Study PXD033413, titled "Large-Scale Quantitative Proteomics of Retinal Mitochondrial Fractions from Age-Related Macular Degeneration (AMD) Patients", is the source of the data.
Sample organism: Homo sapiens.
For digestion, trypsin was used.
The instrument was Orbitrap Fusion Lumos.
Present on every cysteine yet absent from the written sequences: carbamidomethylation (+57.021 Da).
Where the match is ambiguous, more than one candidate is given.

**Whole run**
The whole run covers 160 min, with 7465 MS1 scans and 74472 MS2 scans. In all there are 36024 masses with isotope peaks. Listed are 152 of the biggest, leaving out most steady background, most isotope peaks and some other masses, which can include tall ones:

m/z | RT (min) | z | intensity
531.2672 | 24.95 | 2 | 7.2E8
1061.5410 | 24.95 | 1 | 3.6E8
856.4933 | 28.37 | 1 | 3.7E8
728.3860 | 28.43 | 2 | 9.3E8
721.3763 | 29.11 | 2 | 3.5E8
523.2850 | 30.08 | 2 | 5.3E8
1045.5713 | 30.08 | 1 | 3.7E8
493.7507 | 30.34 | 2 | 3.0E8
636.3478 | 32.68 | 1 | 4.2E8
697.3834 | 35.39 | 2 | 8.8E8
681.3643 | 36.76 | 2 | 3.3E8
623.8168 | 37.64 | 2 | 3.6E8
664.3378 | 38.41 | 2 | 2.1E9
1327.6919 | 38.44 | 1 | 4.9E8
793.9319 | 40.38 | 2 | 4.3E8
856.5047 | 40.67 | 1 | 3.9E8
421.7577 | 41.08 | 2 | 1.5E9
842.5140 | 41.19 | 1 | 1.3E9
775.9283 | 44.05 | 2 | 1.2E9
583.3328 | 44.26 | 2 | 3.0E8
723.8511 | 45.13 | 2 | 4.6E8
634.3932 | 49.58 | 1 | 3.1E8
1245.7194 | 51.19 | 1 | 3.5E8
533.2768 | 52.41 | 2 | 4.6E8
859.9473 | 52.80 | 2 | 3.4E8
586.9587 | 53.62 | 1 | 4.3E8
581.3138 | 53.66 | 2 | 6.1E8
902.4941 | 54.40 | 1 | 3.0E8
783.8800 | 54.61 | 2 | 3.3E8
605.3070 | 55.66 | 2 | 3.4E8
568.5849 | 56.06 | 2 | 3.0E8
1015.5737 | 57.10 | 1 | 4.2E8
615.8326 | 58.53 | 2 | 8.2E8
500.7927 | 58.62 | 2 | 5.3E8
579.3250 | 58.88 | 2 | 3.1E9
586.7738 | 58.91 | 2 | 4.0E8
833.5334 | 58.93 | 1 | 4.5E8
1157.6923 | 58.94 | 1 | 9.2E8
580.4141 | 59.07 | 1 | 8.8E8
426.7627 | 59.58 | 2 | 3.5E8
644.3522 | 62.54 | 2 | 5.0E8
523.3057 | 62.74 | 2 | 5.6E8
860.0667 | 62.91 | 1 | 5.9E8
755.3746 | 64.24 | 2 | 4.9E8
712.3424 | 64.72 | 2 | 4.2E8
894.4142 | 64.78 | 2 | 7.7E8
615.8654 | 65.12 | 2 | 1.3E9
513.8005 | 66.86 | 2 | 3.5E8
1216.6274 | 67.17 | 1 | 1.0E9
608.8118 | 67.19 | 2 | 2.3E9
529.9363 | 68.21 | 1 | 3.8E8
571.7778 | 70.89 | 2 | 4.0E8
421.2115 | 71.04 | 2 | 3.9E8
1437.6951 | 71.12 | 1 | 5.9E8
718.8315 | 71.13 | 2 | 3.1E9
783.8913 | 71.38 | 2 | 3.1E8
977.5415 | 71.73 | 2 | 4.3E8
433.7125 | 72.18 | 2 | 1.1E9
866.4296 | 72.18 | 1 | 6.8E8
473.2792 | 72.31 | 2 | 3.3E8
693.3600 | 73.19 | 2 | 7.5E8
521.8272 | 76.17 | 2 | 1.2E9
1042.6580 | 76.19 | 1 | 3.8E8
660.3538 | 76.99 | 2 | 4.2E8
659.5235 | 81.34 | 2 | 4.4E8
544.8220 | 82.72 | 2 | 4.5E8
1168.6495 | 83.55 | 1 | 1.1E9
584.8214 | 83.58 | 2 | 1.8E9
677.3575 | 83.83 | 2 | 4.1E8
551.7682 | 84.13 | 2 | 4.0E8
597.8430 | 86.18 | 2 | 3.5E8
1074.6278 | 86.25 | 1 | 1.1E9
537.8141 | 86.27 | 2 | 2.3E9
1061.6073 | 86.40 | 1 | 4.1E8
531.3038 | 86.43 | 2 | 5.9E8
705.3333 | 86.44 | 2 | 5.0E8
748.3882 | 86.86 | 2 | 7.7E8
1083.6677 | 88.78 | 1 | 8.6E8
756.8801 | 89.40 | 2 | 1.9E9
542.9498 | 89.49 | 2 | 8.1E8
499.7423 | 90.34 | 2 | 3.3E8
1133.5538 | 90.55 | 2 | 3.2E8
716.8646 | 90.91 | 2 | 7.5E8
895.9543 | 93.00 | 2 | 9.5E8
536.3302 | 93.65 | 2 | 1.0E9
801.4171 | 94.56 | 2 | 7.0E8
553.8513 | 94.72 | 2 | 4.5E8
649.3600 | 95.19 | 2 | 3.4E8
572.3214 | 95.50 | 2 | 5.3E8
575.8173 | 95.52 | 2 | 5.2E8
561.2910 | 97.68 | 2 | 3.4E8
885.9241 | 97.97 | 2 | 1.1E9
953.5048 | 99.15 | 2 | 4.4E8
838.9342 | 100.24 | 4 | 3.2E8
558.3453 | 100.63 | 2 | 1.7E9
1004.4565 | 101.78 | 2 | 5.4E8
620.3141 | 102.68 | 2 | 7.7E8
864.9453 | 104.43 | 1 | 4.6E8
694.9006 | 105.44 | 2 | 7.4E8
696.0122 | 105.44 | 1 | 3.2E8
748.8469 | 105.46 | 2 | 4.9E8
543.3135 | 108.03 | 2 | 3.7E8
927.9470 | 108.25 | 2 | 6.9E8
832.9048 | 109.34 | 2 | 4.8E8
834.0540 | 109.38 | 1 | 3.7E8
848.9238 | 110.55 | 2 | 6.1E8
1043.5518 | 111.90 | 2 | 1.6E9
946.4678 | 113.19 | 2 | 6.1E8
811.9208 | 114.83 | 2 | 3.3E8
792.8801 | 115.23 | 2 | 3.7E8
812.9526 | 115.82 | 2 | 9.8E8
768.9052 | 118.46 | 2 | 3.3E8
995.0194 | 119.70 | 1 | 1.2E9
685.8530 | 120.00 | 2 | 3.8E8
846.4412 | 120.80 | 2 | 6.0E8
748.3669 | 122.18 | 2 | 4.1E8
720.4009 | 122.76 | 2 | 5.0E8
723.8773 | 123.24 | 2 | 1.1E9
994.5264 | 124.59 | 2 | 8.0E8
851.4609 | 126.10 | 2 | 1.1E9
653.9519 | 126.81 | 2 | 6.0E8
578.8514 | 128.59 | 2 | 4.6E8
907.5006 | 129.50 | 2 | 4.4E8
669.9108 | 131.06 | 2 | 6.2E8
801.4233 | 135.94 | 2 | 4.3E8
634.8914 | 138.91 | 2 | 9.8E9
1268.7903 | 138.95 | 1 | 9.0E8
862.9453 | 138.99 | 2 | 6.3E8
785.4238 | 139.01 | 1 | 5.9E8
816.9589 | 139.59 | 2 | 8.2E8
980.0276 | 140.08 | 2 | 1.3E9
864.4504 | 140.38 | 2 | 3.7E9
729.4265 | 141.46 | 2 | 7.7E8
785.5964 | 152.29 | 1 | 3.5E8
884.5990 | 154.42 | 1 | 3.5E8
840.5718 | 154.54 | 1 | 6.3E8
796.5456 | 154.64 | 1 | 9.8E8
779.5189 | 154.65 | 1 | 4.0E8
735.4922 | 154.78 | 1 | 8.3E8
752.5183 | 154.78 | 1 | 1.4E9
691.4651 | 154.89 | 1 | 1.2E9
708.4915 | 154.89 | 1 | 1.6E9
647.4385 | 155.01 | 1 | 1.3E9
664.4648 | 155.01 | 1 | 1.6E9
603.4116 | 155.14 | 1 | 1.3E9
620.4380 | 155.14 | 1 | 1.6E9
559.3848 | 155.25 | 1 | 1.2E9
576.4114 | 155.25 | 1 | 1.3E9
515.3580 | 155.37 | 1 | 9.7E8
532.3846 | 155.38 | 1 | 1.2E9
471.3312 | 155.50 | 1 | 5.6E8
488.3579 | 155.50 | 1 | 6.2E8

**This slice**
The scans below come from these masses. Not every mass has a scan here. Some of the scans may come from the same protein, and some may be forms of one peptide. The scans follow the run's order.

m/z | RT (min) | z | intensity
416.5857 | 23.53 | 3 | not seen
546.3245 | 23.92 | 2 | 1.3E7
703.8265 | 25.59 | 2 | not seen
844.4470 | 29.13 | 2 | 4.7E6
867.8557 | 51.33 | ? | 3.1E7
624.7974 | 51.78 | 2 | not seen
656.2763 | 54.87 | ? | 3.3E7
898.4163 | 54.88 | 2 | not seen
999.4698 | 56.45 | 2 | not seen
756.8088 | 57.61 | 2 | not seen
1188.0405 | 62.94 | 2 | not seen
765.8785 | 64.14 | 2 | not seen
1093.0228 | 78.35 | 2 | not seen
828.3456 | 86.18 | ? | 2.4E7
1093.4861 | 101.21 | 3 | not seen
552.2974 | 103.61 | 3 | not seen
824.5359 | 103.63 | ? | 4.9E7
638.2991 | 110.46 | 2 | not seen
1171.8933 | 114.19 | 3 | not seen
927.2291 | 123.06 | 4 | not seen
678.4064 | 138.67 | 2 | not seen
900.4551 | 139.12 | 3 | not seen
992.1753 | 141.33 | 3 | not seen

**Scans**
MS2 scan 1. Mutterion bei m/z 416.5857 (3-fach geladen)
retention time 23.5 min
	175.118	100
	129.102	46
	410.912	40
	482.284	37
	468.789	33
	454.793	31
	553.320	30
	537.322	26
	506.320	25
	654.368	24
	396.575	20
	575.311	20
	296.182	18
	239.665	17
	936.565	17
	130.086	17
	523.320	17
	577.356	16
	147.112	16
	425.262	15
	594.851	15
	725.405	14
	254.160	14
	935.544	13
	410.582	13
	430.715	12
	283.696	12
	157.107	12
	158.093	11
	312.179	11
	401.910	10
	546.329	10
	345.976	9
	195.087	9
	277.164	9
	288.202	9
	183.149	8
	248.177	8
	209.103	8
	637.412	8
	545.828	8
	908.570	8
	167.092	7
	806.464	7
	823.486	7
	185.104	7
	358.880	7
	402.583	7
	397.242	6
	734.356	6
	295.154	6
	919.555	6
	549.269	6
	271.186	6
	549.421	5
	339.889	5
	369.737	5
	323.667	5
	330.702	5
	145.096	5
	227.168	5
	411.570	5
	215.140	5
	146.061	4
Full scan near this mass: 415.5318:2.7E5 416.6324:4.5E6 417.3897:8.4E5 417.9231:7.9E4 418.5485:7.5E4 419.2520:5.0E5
Peptide call: RRPIATAGLHR (almost certain)
Protein: NADH dehydrogenase [ubiquinone] 1 subunit C2 (NDUFC2, O95298) (or a close relative)
Peak assignments: 157.107 -> b2++, 158.093 -> y1-NH3, 175.118 -> y1, 254.160 -> RP internal, 277.164 -> y5++, 295.154 -> y2-NH3, 296.182 -> b2-NH3, 312.179 -> y2, 410.582 -> parent-H2O+++, 410.912 -> parent-NH3+++, 425.262 -> y3, 468.789 -> b9++, 482.284 -> y4, 506.320 -> b4-NH3, 537.322 -> b10++, 546.329 -> y10++, 553.320 -> y5, 577.356 -> b5-NH3, 654.368 -> y6, 725.405 -> y7, 806.464 -> b8-NH3, 823.486 -> b8, 919.555 -> b9-NH3, 935.544 -> y9, 936.565 -> b9

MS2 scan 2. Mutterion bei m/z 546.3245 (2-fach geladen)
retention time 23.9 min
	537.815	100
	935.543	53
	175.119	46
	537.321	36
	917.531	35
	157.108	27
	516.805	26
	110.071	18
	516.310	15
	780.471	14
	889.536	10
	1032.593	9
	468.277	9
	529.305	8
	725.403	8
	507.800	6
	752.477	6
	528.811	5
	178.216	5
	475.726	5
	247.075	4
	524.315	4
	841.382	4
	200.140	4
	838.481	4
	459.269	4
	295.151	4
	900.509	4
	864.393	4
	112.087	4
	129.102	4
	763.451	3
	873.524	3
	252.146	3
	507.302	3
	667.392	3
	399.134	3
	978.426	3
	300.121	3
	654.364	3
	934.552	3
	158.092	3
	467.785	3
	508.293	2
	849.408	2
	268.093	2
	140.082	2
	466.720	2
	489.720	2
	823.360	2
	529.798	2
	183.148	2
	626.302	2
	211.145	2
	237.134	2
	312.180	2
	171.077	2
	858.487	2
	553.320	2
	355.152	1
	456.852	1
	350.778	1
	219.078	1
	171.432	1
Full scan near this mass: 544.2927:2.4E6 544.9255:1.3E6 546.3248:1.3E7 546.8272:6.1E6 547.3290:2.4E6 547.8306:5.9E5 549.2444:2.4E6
Compared with scan 1, the neutral mass is about 156.10 Da lighter. Shared peaks include scan 1's y1, y2, y5, y6, y7 and y9. Shifted by that mass, divided by the ion's charge: scan 1's b8 to 667.392 (b7 here), b9 to 780.471 (b8 here), b10++ to 459.269 (b9++ here), y10++ to 468.277 (y9++ here).
Peptide call: RPIATAGLHR (almost certain)
Protein: NADH dehydrogenase [ubiquinone] 1 subunit C2 (NDUFC2, O95298) (or a close relative)
Peak assignments: 110.071 -> imm H, 112.087 -> imm R-NH3, 157.108 -> y1-H2O, 158.092 -> y1-NH3, 175.119 -> y1, 183.148 -> PI-CO internal, 211.145 -> PI internal, 237.134 -> b2-NH3, 295.151 -> y2-NH3, 312.180 -> y2, 459.269 -> b9++, 468.277 -> y9++, 537.321 -> parent-H2O++, 537.815 -> parent-NH3++, 553.320 -> y5, 654.364 -> y6, 667.392 -> b7, 725.403 -> y7, 752.477 -> a8, 763.451 -> b8-NH3, 780.471 -> b8, 838.481 -> y8, 889.536 -> a9, 900.509 -> b9-NH3, 917.531 -> b9, 935.543 -> y9

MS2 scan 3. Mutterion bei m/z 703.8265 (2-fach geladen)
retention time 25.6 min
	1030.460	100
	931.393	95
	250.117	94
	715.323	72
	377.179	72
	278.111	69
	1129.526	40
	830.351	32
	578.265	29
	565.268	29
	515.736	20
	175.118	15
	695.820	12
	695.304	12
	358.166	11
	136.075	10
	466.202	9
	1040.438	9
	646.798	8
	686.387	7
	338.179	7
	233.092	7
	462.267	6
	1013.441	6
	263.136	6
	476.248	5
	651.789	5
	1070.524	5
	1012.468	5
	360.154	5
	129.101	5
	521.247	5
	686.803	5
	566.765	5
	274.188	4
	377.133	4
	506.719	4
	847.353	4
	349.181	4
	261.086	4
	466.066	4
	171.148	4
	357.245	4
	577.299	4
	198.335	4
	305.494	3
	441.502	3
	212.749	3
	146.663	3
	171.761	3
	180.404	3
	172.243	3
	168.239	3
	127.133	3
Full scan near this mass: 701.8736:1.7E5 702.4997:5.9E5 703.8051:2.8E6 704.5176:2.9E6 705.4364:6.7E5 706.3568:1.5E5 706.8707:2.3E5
Peptide call: NYVVTDHGSCVR (almost certain)
Protein: Epidermal growth factor receptor (EGFR, P00533)
Peak assignments: 136.075 -> imm Y, 175.118 -> y1, 250.117 -> a2, 261.086 -> b2-NH3, 263.136 -> YV internal, 274.188 -> y2, 278.111 -> b2, 349.181 -> a3, 358.166 -> y6++, 360.154 -> b3-NH3, 377.179 -> b3, 466.202 -> y8++, 476.248 -> b4, 515.736 -> y9++, 521.247 -> y4, 565.268 -> y10++, 577.299 -> b5, 578.265 -> y5, 646.798 -> y11++, 695.304 -> parent-NH3++, 715.323 -> y6, 830.351 -> y7, 931.393 -> y8, 1012.468 -> y9-H2O, 1013.441 -> y9-NH3, 1030.460 -> y9, 1129.526 -> y10

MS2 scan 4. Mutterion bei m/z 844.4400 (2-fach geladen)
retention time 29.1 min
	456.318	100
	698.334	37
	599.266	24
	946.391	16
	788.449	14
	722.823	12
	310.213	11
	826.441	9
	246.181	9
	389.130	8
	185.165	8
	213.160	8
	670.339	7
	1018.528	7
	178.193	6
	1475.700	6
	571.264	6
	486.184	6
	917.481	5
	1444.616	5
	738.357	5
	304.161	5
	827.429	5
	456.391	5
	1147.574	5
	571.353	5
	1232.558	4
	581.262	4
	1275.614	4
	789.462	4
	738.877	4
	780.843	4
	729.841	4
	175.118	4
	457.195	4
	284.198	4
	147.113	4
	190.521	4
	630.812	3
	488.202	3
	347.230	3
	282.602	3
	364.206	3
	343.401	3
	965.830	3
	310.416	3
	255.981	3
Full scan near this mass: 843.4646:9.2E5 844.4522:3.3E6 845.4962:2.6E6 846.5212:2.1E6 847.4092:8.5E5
Peptide call: LVAEQETEPSKELSK (almost certain)
Protein: Cell cycle progression protein 1 (CCPG1, Q9ULG6)
Peak assignments: 147.113 -> y1, 185.165 -> a2, 213.160 -> b2, 284.198 -> b3, 347.230 -> y3, 670.339 -> b6, 729.841 -> y13-NH3++, 738.357 -> y13++, 788.449 -> y7, 917.481 -> y8, 1018.528 -> y9, 1147.574 -> y10, 1475.700 -> y13

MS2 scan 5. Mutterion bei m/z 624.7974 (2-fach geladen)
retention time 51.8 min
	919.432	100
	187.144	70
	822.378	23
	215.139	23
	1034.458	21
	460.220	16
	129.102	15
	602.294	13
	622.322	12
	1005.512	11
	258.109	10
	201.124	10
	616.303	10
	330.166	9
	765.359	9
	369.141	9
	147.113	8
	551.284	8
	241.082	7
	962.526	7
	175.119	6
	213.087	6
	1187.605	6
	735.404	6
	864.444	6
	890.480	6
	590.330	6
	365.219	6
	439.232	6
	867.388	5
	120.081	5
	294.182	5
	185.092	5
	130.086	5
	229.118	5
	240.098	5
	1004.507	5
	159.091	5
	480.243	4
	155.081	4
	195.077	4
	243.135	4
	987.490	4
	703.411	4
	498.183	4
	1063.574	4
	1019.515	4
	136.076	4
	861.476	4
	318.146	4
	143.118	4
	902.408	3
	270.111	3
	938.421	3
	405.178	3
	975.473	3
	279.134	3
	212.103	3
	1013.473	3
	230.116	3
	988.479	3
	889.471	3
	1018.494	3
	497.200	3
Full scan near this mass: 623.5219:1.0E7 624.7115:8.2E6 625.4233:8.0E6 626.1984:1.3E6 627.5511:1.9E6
Peptide call: TLDPGYYTYR (almost certain)
Protein: Receptor for retinol uptake STRA6 (STRA6, Q9BX79)
Peak assignments: 136.076 -> imm Y, 155.081 -> PG internal, 175.119 -> y1, 185.092 -> DP-CO internal, 187.144 -> a2, 201.124 -> LD-CO internal, 213.087 -> DP internal, 215.139 -> b2, 229.118 -> LD internal, 270.111 -> DPG internal, 318.146 -> PGY internal, 330.166 -> b3, 439.232 -> y3, 460.220 -> y7++, 602.294 -> y4, 765.359 -> y5, 822.378 -> y6, 902.408 -> y7-NH3, 919.432 -> y7, 1034.458 -> y8

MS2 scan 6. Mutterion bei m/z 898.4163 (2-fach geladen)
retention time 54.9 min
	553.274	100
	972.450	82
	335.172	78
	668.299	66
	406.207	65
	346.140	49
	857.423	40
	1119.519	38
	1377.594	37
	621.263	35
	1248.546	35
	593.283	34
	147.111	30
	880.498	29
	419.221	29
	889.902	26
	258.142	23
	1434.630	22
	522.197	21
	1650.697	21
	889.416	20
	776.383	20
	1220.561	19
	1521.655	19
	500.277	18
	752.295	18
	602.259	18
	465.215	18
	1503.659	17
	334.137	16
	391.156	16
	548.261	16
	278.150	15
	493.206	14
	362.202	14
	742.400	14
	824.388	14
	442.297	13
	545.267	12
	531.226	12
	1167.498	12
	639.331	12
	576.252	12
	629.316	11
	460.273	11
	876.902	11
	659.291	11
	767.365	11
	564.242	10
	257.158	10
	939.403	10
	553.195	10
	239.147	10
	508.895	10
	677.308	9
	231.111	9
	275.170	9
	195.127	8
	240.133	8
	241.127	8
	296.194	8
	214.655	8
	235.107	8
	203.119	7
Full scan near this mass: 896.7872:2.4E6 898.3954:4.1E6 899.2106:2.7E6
Peptide call: TRLEELDDFEEGSQK (almost certain)
Protein: VPS35 endosomal protein-sorting factor-like (VPS35L, Q7Z3J2)
Peak assignments: 147.111 -> y1, 241.127 -> b2-NH3, 257.158 -> y2-H2O, 258.142 -> y2-NH3, 275.170 -> y2, 362.202 -> y3, 419.221 -> y4, 500.277 -> b4, 531.226 -> y5-NH3, 548.261 -> y5, 629.316 -> b5, 659.291 -> y6-H2O, 677.308 -> y6, 742.400 -> b6, 824.388 -> y7, 857.423 -> b7, 889.416 -> parent-H2O++, 889.902 -> parent-NH3++, 939.403 -> y8, 972.450 -> b8, 1119.519 -> b9, 1167.498 -> y10, 1220.561 -> a10, 1248.546 -> b10, 1377.594 -> b11, 1434.630 -> b12, 1503.659 -> b13-H2O, 1521.655 -> b13

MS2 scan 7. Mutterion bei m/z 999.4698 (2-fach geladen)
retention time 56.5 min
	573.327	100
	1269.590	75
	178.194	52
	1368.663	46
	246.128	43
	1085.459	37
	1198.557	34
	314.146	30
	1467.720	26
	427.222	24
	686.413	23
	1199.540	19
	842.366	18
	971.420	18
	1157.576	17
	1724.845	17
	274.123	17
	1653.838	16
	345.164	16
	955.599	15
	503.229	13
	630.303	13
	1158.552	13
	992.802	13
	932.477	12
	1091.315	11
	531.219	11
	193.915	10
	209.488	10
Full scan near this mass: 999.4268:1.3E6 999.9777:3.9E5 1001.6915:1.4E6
Peptide call: CIAGEVVALNEAESNHER (almost certain)
Protein: DmX-like protein 1 (DMXL1, Q9Y485)
Peak assignments: 246.128 -> a2, 274.123 -> b2, 345.164 -> b3, 503.229 -> a5, 531.219 -> b5, 630.303 -> b6, 842.366 -> y7, 971.420 -> y8, 1085.459 -> y9, 1198.557 -> y10, 1269.590 -> y11, 1368.663 -> y12, 1467.720 -> y13, 1724.845 -> y16

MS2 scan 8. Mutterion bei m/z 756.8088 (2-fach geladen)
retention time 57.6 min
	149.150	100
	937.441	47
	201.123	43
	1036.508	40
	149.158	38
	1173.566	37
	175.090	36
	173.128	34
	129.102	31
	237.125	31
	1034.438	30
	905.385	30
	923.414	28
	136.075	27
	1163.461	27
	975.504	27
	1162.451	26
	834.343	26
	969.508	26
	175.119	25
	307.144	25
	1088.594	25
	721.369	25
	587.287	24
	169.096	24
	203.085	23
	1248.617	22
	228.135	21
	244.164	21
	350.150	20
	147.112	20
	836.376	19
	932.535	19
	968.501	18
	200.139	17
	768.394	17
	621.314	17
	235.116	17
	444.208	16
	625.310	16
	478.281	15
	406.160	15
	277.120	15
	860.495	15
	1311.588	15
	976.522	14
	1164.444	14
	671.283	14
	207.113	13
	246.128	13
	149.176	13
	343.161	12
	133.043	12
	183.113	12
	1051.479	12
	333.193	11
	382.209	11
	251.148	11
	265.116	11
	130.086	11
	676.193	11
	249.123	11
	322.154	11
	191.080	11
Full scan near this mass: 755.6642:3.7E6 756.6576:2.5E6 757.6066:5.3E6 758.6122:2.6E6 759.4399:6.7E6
Peptide call: AMFEEAYSNYCK (almost certain)
Protein: Atypical kinase COQ8A, mitochondrial (COQ8A, Q8NI60)
Peak assignments: 129.102 -> y1-H2O, 130.086 -> y1-NH3, 133.043 -> imm C(cam), 136.075 -> imm Y, 147.112 -> y1, 175.090 -> a2, 203.085 -> b2, 307.144 -> y2, 322.154 -> a3, 350.150 -> b3, 406.160 -> FEE internal, 671.283 -> y5, 834.343 -> y6, 905.385 -> y7, 1034.438 -> y8, 1163.461 -> y9

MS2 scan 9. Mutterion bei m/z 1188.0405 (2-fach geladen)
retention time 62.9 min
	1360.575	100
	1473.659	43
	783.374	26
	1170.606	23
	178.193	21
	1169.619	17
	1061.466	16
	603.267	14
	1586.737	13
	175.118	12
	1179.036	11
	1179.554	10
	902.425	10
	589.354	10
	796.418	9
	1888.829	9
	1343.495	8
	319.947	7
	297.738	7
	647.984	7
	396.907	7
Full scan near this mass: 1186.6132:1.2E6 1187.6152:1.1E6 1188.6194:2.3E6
Peptide call: EETKDWILPSDYDHAEAEAR (highly likely)
Protein: Calumenin (CALU, O43852)
Peak assignments: 175.118 -> y1, 603.267 -> b5, 783.374 -> y7, 902.425 -> b7, 1061.466 -> y9, 1179.036 -> parent-H2O++, 1360.575 -> y12, 1473.659 -> y13, 1586.737 -> y14

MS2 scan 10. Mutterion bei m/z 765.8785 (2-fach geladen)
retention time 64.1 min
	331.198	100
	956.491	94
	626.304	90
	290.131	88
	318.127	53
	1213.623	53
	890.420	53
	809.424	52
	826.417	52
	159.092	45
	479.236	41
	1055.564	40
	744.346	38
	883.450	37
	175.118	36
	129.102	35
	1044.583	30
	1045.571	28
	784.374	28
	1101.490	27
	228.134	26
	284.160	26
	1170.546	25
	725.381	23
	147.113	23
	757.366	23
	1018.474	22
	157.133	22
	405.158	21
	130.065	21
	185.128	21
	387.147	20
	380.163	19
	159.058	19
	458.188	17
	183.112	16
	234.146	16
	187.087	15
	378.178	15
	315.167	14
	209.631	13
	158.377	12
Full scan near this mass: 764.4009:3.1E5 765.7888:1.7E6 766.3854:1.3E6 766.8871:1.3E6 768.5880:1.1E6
Peptide call: MWSAVFGGGAHVPSK (almost certain)
Protein: DmX-like protein 1 (DMXL1, Q9Y485)
Peak assignments: 129.102 -> y1-H2O, 147.113 -> y1, 159.092 -> imm W, 234.146 -> y2, 284.160 -> VPS internal, 290.131 -> a2, 318.127 -> b2, 331.198 -> y3, 387.147 -> b3-H2O, 405.158 -> b3, 458.188 -> b4-H2O, 757.366 -> parent-NH3++, 809.424 -> y9, 956.491 -> y10, 1055.564 -> y11, 1101.490 -> b11, 1213.623 -> y13

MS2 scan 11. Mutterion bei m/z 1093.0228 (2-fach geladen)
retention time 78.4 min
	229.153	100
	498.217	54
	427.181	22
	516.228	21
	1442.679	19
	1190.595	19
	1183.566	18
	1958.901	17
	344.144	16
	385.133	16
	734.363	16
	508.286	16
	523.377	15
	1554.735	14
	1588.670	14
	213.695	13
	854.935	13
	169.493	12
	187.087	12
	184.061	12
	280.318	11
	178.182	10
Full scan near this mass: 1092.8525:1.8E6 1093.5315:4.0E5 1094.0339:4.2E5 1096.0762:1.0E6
Peptide call: DDLTAVQGTTPYTHSNPGTPI (highly likely)
Protein: DmX-like protein 1 (DMXL1, Q9Y485)
Peak assignments: 229.153 -> y2, 344.144 -> b3, 427.181 -> b4-H2O, 498.217 -> b5-H2O, 516.228 -> b5, 1183.566 -> y11, 1442.679 -> y14

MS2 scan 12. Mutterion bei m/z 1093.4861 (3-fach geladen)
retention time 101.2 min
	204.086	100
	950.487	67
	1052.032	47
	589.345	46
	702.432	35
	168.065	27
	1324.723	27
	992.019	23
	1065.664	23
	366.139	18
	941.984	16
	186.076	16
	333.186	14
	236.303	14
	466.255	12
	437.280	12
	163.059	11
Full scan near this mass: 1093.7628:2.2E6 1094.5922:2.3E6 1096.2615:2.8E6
Peptide call: N[Glycan:HexNAc2Hex6]CTSISGDLHILPVAFR (highly likely)
Protein: Epidermal growth factor receptor (EGFR, P00533)
Peak assignments: 168.065 -> oxonium HexNAc-2H2O, 186.076 -> oxonium HexNAc-H2O, 204.086 -> oxonium HexNAc, 366.139 -> oxonium HexHexNAc, 589.345 -> y5, 702.432 -> y6, 950.487 -> Y0++, 1052.032 -> Y1++, 1065.664 -> y9, 1324.723 -> y12

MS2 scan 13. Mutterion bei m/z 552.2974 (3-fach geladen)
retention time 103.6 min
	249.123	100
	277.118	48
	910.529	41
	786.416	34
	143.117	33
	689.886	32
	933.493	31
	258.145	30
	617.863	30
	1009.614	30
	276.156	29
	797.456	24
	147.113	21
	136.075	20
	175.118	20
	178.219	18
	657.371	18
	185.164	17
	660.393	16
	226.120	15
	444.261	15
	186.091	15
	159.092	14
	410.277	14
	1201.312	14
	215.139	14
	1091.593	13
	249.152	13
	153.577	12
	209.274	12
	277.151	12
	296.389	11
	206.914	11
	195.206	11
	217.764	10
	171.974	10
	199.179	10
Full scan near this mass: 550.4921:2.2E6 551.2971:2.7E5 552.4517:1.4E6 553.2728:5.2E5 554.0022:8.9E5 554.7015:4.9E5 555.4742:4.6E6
Peptide call: FESGPGAVIHSLLAEK (almost certain)
Protein: Bridge-like lipid transfer protein family member 3B (BLTP3B, A0JNW5)
Peak assignments: 147.113 -> y1, 226.120 -> PGA internal, 249.123 -> a2, 258.145 -> y2-H2O, 276.156 -> y2, 277.118 -> b2, 617.863 -> y12++, 660.393 -> y6, 689.886 -> y14++, 797.456 -> y7, 910.529 -> y8, 1009.614 -> y9

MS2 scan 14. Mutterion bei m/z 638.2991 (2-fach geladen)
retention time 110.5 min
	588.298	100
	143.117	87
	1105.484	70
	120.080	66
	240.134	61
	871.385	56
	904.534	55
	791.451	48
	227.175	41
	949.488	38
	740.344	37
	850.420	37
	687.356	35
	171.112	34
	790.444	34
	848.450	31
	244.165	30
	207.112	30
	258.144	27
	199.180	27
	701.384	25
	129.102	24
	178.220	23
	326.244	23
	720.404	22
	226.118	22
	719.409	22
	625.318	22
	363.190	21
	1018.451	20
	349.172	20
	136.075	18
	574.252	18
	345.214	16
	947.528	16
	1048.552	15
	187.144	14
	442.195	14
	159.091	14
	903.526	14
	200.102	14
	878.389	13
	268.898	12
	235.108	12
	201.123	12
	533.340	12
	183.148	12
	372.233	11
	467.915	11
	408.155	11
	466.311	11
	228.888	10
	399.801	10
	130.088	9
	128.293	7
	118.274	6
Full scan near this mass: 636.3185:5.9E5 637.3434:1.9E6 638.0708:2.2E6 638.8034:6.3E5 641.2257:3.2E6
Peptide call: GISFMDYLSDK (almost certain)
Protein: Bridge-like lipid transfer protein family member 3B (BLTP3B, A0JNW5)
Peak assignments: 120.080 -> imm F, 129.102 -> y1-H2O, 130.088 -> y1-NH3, 136.075 -> imm Y, 143.117 -> a2, 171.112 -> b2, 240.134 -> b3-H2O, 258.144 -> b3, 349.172 -> y3, 625.318 -> y5, 740.344 -> y6, 871.385 -> y7, 1018.451 -> y8, 1105.484 -> y9
Probable second peptide in the scan: AQGFTEDTIVFLPQTDK, charge 3, m/z 637.32; its peaks: 200.102 -> b2, 363.190 -> y3, 588.298 -> y5, 701.384 -> y6, 848.450 -> y7

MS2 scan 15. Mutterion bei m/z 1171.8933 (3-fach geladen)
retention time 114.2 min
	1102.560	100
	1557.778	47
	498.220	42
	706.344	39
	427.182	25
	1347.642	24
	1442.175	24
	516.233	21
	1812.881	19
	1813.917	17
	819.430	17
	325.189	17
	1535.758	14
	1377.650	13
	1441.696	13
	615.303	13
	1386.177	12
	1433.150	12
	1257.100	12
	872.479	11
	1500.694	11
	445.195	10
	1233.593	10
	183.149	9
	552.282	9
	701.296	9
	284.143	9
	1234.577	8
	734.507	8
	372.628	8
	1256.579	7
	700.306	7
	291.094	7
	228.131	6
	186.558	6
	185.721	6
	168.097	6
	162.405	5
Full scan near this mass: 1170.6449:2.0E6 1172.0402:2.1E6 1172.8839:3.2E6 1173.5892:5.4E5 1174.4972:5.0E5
Peptide call: DDLTAVQGTTPYTHSNPGTPINMPWLGSTQTGR (highly likely)
Protein: DmX-like protein 1 (DMXL1, Q9Y485)
Peak assignments: 325.189 -> PIN internal, 427.182 -> b4-H2O, 445.195 -> b4, 498.220 -> b5-H2O, 516.233 -> b5, 615.303 -> b6, 700.306 -> PYTHSN internal, 706.344 -> y7, 819.430 -> y8, 1102.560 -> y10, 1233.593 -> y11, 1347.642 -> y12, 1377.650 -> y26-NH3++, 1386.177 -> y26++, 1441.696 -> y27-NH3++, 1500.694 -> b14, 1557.778 -> y14, 1812.881 -> y17

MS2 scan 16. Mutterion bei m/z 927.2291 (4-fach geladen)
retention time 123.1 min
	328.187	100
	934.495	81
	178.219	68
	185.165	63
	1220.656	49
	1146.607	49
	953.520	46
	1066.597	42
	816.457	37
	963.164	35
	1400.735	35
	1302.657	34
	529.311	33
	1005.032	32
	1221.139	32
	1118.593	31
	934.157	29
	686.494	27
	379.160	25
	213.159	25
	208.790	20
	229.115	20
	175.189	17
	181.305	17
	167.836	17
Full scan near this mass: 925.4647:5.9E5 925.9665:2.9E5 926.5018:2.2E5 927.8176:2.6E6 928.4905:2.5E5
Peptide call: VIDLSQYSPTYFGPEHAQVLSGHLLHSSLPGLSR (highly likely)
Protein: DmX-like protein 1 (DMXL1, Q9Y485)
Peak assignments: 185.165 -> a2, 213.159 -> b2, 328.187 -> b3, 379.160 -> SQY internal, 529.311 -> y5, 816.457 -> y8, 934.157 -> y26+++, 934.495 -> y26+++ 13C, 953.520 -> y9, 963.164 -> y27+++, 1066.597 -> y10, 1146.607 -> y22++, 1400.735 -> y26++

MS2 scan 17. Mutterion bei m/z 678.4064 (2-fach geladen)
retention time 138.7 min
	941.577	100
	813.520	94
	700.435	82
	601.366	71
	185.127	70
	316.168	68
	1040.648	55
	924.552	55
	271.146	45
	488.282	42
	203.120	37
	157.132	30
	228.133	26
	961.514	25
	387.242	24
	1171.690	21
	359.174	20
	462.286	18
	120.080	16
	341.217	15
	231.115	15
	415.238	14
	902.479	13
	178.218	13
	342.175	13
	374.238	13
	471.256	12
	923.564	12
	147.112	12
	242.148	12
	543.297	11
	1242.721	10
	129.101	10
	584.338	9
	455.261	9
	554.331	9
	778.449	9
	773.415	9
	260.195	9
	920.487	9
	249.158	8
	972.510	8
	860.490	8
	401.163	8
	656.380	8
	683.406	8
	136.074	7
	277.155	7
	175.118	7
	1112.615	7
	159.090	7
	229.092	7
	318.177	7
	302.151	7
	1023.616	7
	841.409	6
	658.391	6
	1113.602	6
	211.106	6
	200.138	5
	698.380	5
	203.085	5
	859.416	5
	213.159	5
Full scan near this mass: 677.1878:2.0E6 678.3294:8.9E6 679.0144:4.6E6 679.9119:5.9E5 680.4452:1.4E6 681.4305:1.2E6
Peptide call: LAMVQLVLNNLK (almost certain)
Protein: DmX-like protein 1 (DMXL1, Q9Y485)
Peak assignments: 129.101 -> y1-H2O, 147.112 -> y1, 157.132 -> a2, 185.127 -> b2, 200.138 -> VQ-CO internal, 203.085 -> AM internal, 203.120 -> MV-CO internal, 213.159 -> LV internal, 228.133 -> VQ internal, 229.092 -> NN internal, 231.115 -> MV internal, 242.148 -> QL internal, 260.195 -> y2, 302.151 -> AMV internal, 316.168 -> b3, 341.217 -> VQL internal, 342.175 -> LNN internal, 359.174 -> MVQ internal, 374.238 -> y3, 387.242 -> a4, 415.238 -> b4, 455.261 -> LNNL internal, 471.256 -> y4-NH3, 488.282 -> y4, 543.297 -> b5, 584.338 -> y5-NH3, 601.366 -> y5, 656.380 -> b6, 683.406 -> y6-NH3, 700.435 -> y6, 813.520 -> y7, 924.552 -> y8-NH3, 941.577 -> y8, 1023.616 -> y9-NH3, 1040.648 -> y9, 1171.690 -> y10, 1242.721 -> y11

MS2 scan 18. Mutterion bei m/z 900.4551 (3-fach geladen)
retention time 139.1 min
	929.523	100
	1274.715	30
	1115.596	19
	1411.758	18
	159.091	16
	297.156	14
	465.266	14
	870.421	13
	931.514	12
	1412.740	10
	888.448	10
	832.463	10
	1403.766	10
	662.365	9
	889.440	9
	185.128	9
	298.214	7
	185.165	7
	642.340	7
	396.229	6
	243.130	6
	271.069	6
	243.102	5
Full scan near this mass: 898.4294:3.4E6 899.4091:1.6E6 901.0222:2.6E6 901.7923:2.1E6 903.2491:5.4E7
Peptide call: TGSLDEALTPNTSPAQWPGITCLIR isolated at M+1 (highly likely)
Protein: DmX-like protein 1 (DMXL1, Q9Y485)
Peak assignments: 159.091 -> imm W, 185.128 -> AL internal, 297.156 -> PAQ internal, 465.266 -> y8++, 662.365 -> y5, 832.463 -> y7, 870.421 -> b9-H2O, 888.448 -> b9, 929.523 -> y8, 1115.596 -> y9, 1411.758 -> y12

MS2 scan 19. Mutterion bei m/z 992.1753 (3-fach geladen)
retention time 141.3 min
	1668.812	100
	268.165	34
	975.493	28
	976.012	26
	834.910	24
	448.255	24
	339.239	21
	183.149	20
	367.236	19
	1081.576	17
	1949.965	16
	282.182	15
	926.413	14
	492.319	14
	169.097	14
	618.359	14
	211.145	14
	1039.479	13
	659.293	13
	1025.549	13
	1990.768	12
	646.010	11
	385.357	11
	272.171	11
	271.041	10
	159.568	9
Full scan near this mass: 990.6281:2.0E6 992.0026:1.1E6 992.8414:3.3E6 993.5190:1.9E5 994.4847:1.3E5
Peptide call: GPLVMTESPLPALPAAAATFLMEQHEPR (highly likely)
Protein: BBSome complex member BBS1 (BBS1, Q8NFJ9)
Peak assignments: 169.097 -> PA internal, 183.149 -> PL-CO internal, 211.145 -> PL internal, 268.165 -> b3, 272.171 -> y2, 282.182 -> LPA internal, 339.239 -> a4, 367.236 -> b4, 492.319 -> PLPAL internal, 834.910 -> y15++, 926.413 -> y7, 975.493 -> y18++, 1668.812 -> y15, 1949.965 -> y18

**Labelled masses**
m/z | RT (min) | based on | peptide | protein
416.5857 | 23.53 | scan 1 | RRPIATAGLHR | NDUFC2 (or a close relative)
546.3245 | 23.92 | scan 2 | RPIATAGLHR | NDUFC2 (or a close relative)
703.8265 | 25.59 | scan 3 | NYVVTDHGSCVR | EGFR
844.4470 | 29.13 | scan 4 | LVAEQETEPSKELSK | CCPG1
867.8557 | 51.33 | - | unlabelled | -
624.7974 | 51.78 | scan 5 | TLDPGYYTYR | STRA6
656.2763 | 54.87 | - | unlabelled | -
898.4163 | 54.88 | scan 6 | TRLEELDDFEEGSQK | VPS35L
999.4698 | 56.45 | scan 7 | CIAGEVVALNEAESNHER | DMXL1
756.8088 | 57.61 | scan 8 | AMFEEAYSNYCK | COQ8A
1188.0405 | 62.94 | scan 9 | EETKDWILPSDYDHAEAEAR | CALU
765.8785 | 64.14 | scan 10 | MWSAVFGGGAHVPSK | DMXL1
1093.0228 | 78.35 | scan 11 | DDLTAVQGTTPYTHSNPGTPI | DMXL1
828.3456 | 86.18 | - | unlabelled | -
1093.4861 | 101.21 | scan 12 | N[Glycan:HexNAc2Hex6]CTSISGDLHILPVAFR | EGFR
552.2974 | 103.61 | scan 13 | FESGPGAVIHSLLAEK | BLTP3B
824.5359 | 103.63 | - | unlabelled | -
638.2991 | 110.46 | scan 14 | GISFMDYLSDK | BLTP3B
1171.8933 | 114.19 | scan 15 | DDLTAVQGTTPYTHSNPGTPINMPWLGSTQTGR | DMXL1
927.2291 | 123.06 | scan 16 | VIDLSQYSPTYFGPEHAQVLSGHLLHSSLPGLSR | DMXL1
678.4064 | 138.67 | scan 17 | LAMVQLVLNNLK | DMXL1
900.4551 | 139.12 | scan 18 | TGSLDEALTPNTSPAQWPGITCLIR isolated at M+1 | DMXL1
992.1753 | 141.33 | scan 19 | GPLVMTESPLPALPAAAATFLMEQHEPR | BBS1

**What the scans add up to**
- Scans 1 and 2: 2 peptides of NADH dehydrogenase [ubiquinone] 1 subunit C2 (NDUFC2, O95298). These scans cover residues 49-59 of its 119 residues. Each could also come from a close relative.
- Scans 3 and 12: 2 peptides of Epidermal growth factor receptor (EGFR, P00533). These scans cover residues 298-309 and 361-377 of its 1210 residues.
- Scans 7, 10, 11, 15, 16, 17 and 18: 7 peptides of DmX-like protein 1 (DMXL1, Q9Y485). These scans cover residues 1352-1369, 1470-1503, 2278-2302, 2355-2369, 2492-2503 and 2702-2734 of its 3027 residues.
- Scans 13 and 14: 2 peptides of Bridge-like lipid transfer protein family member 3B (BLTP3B, A0JNW5). These scans cover residues 960-970 and 1259-1274 of its 1464 residues.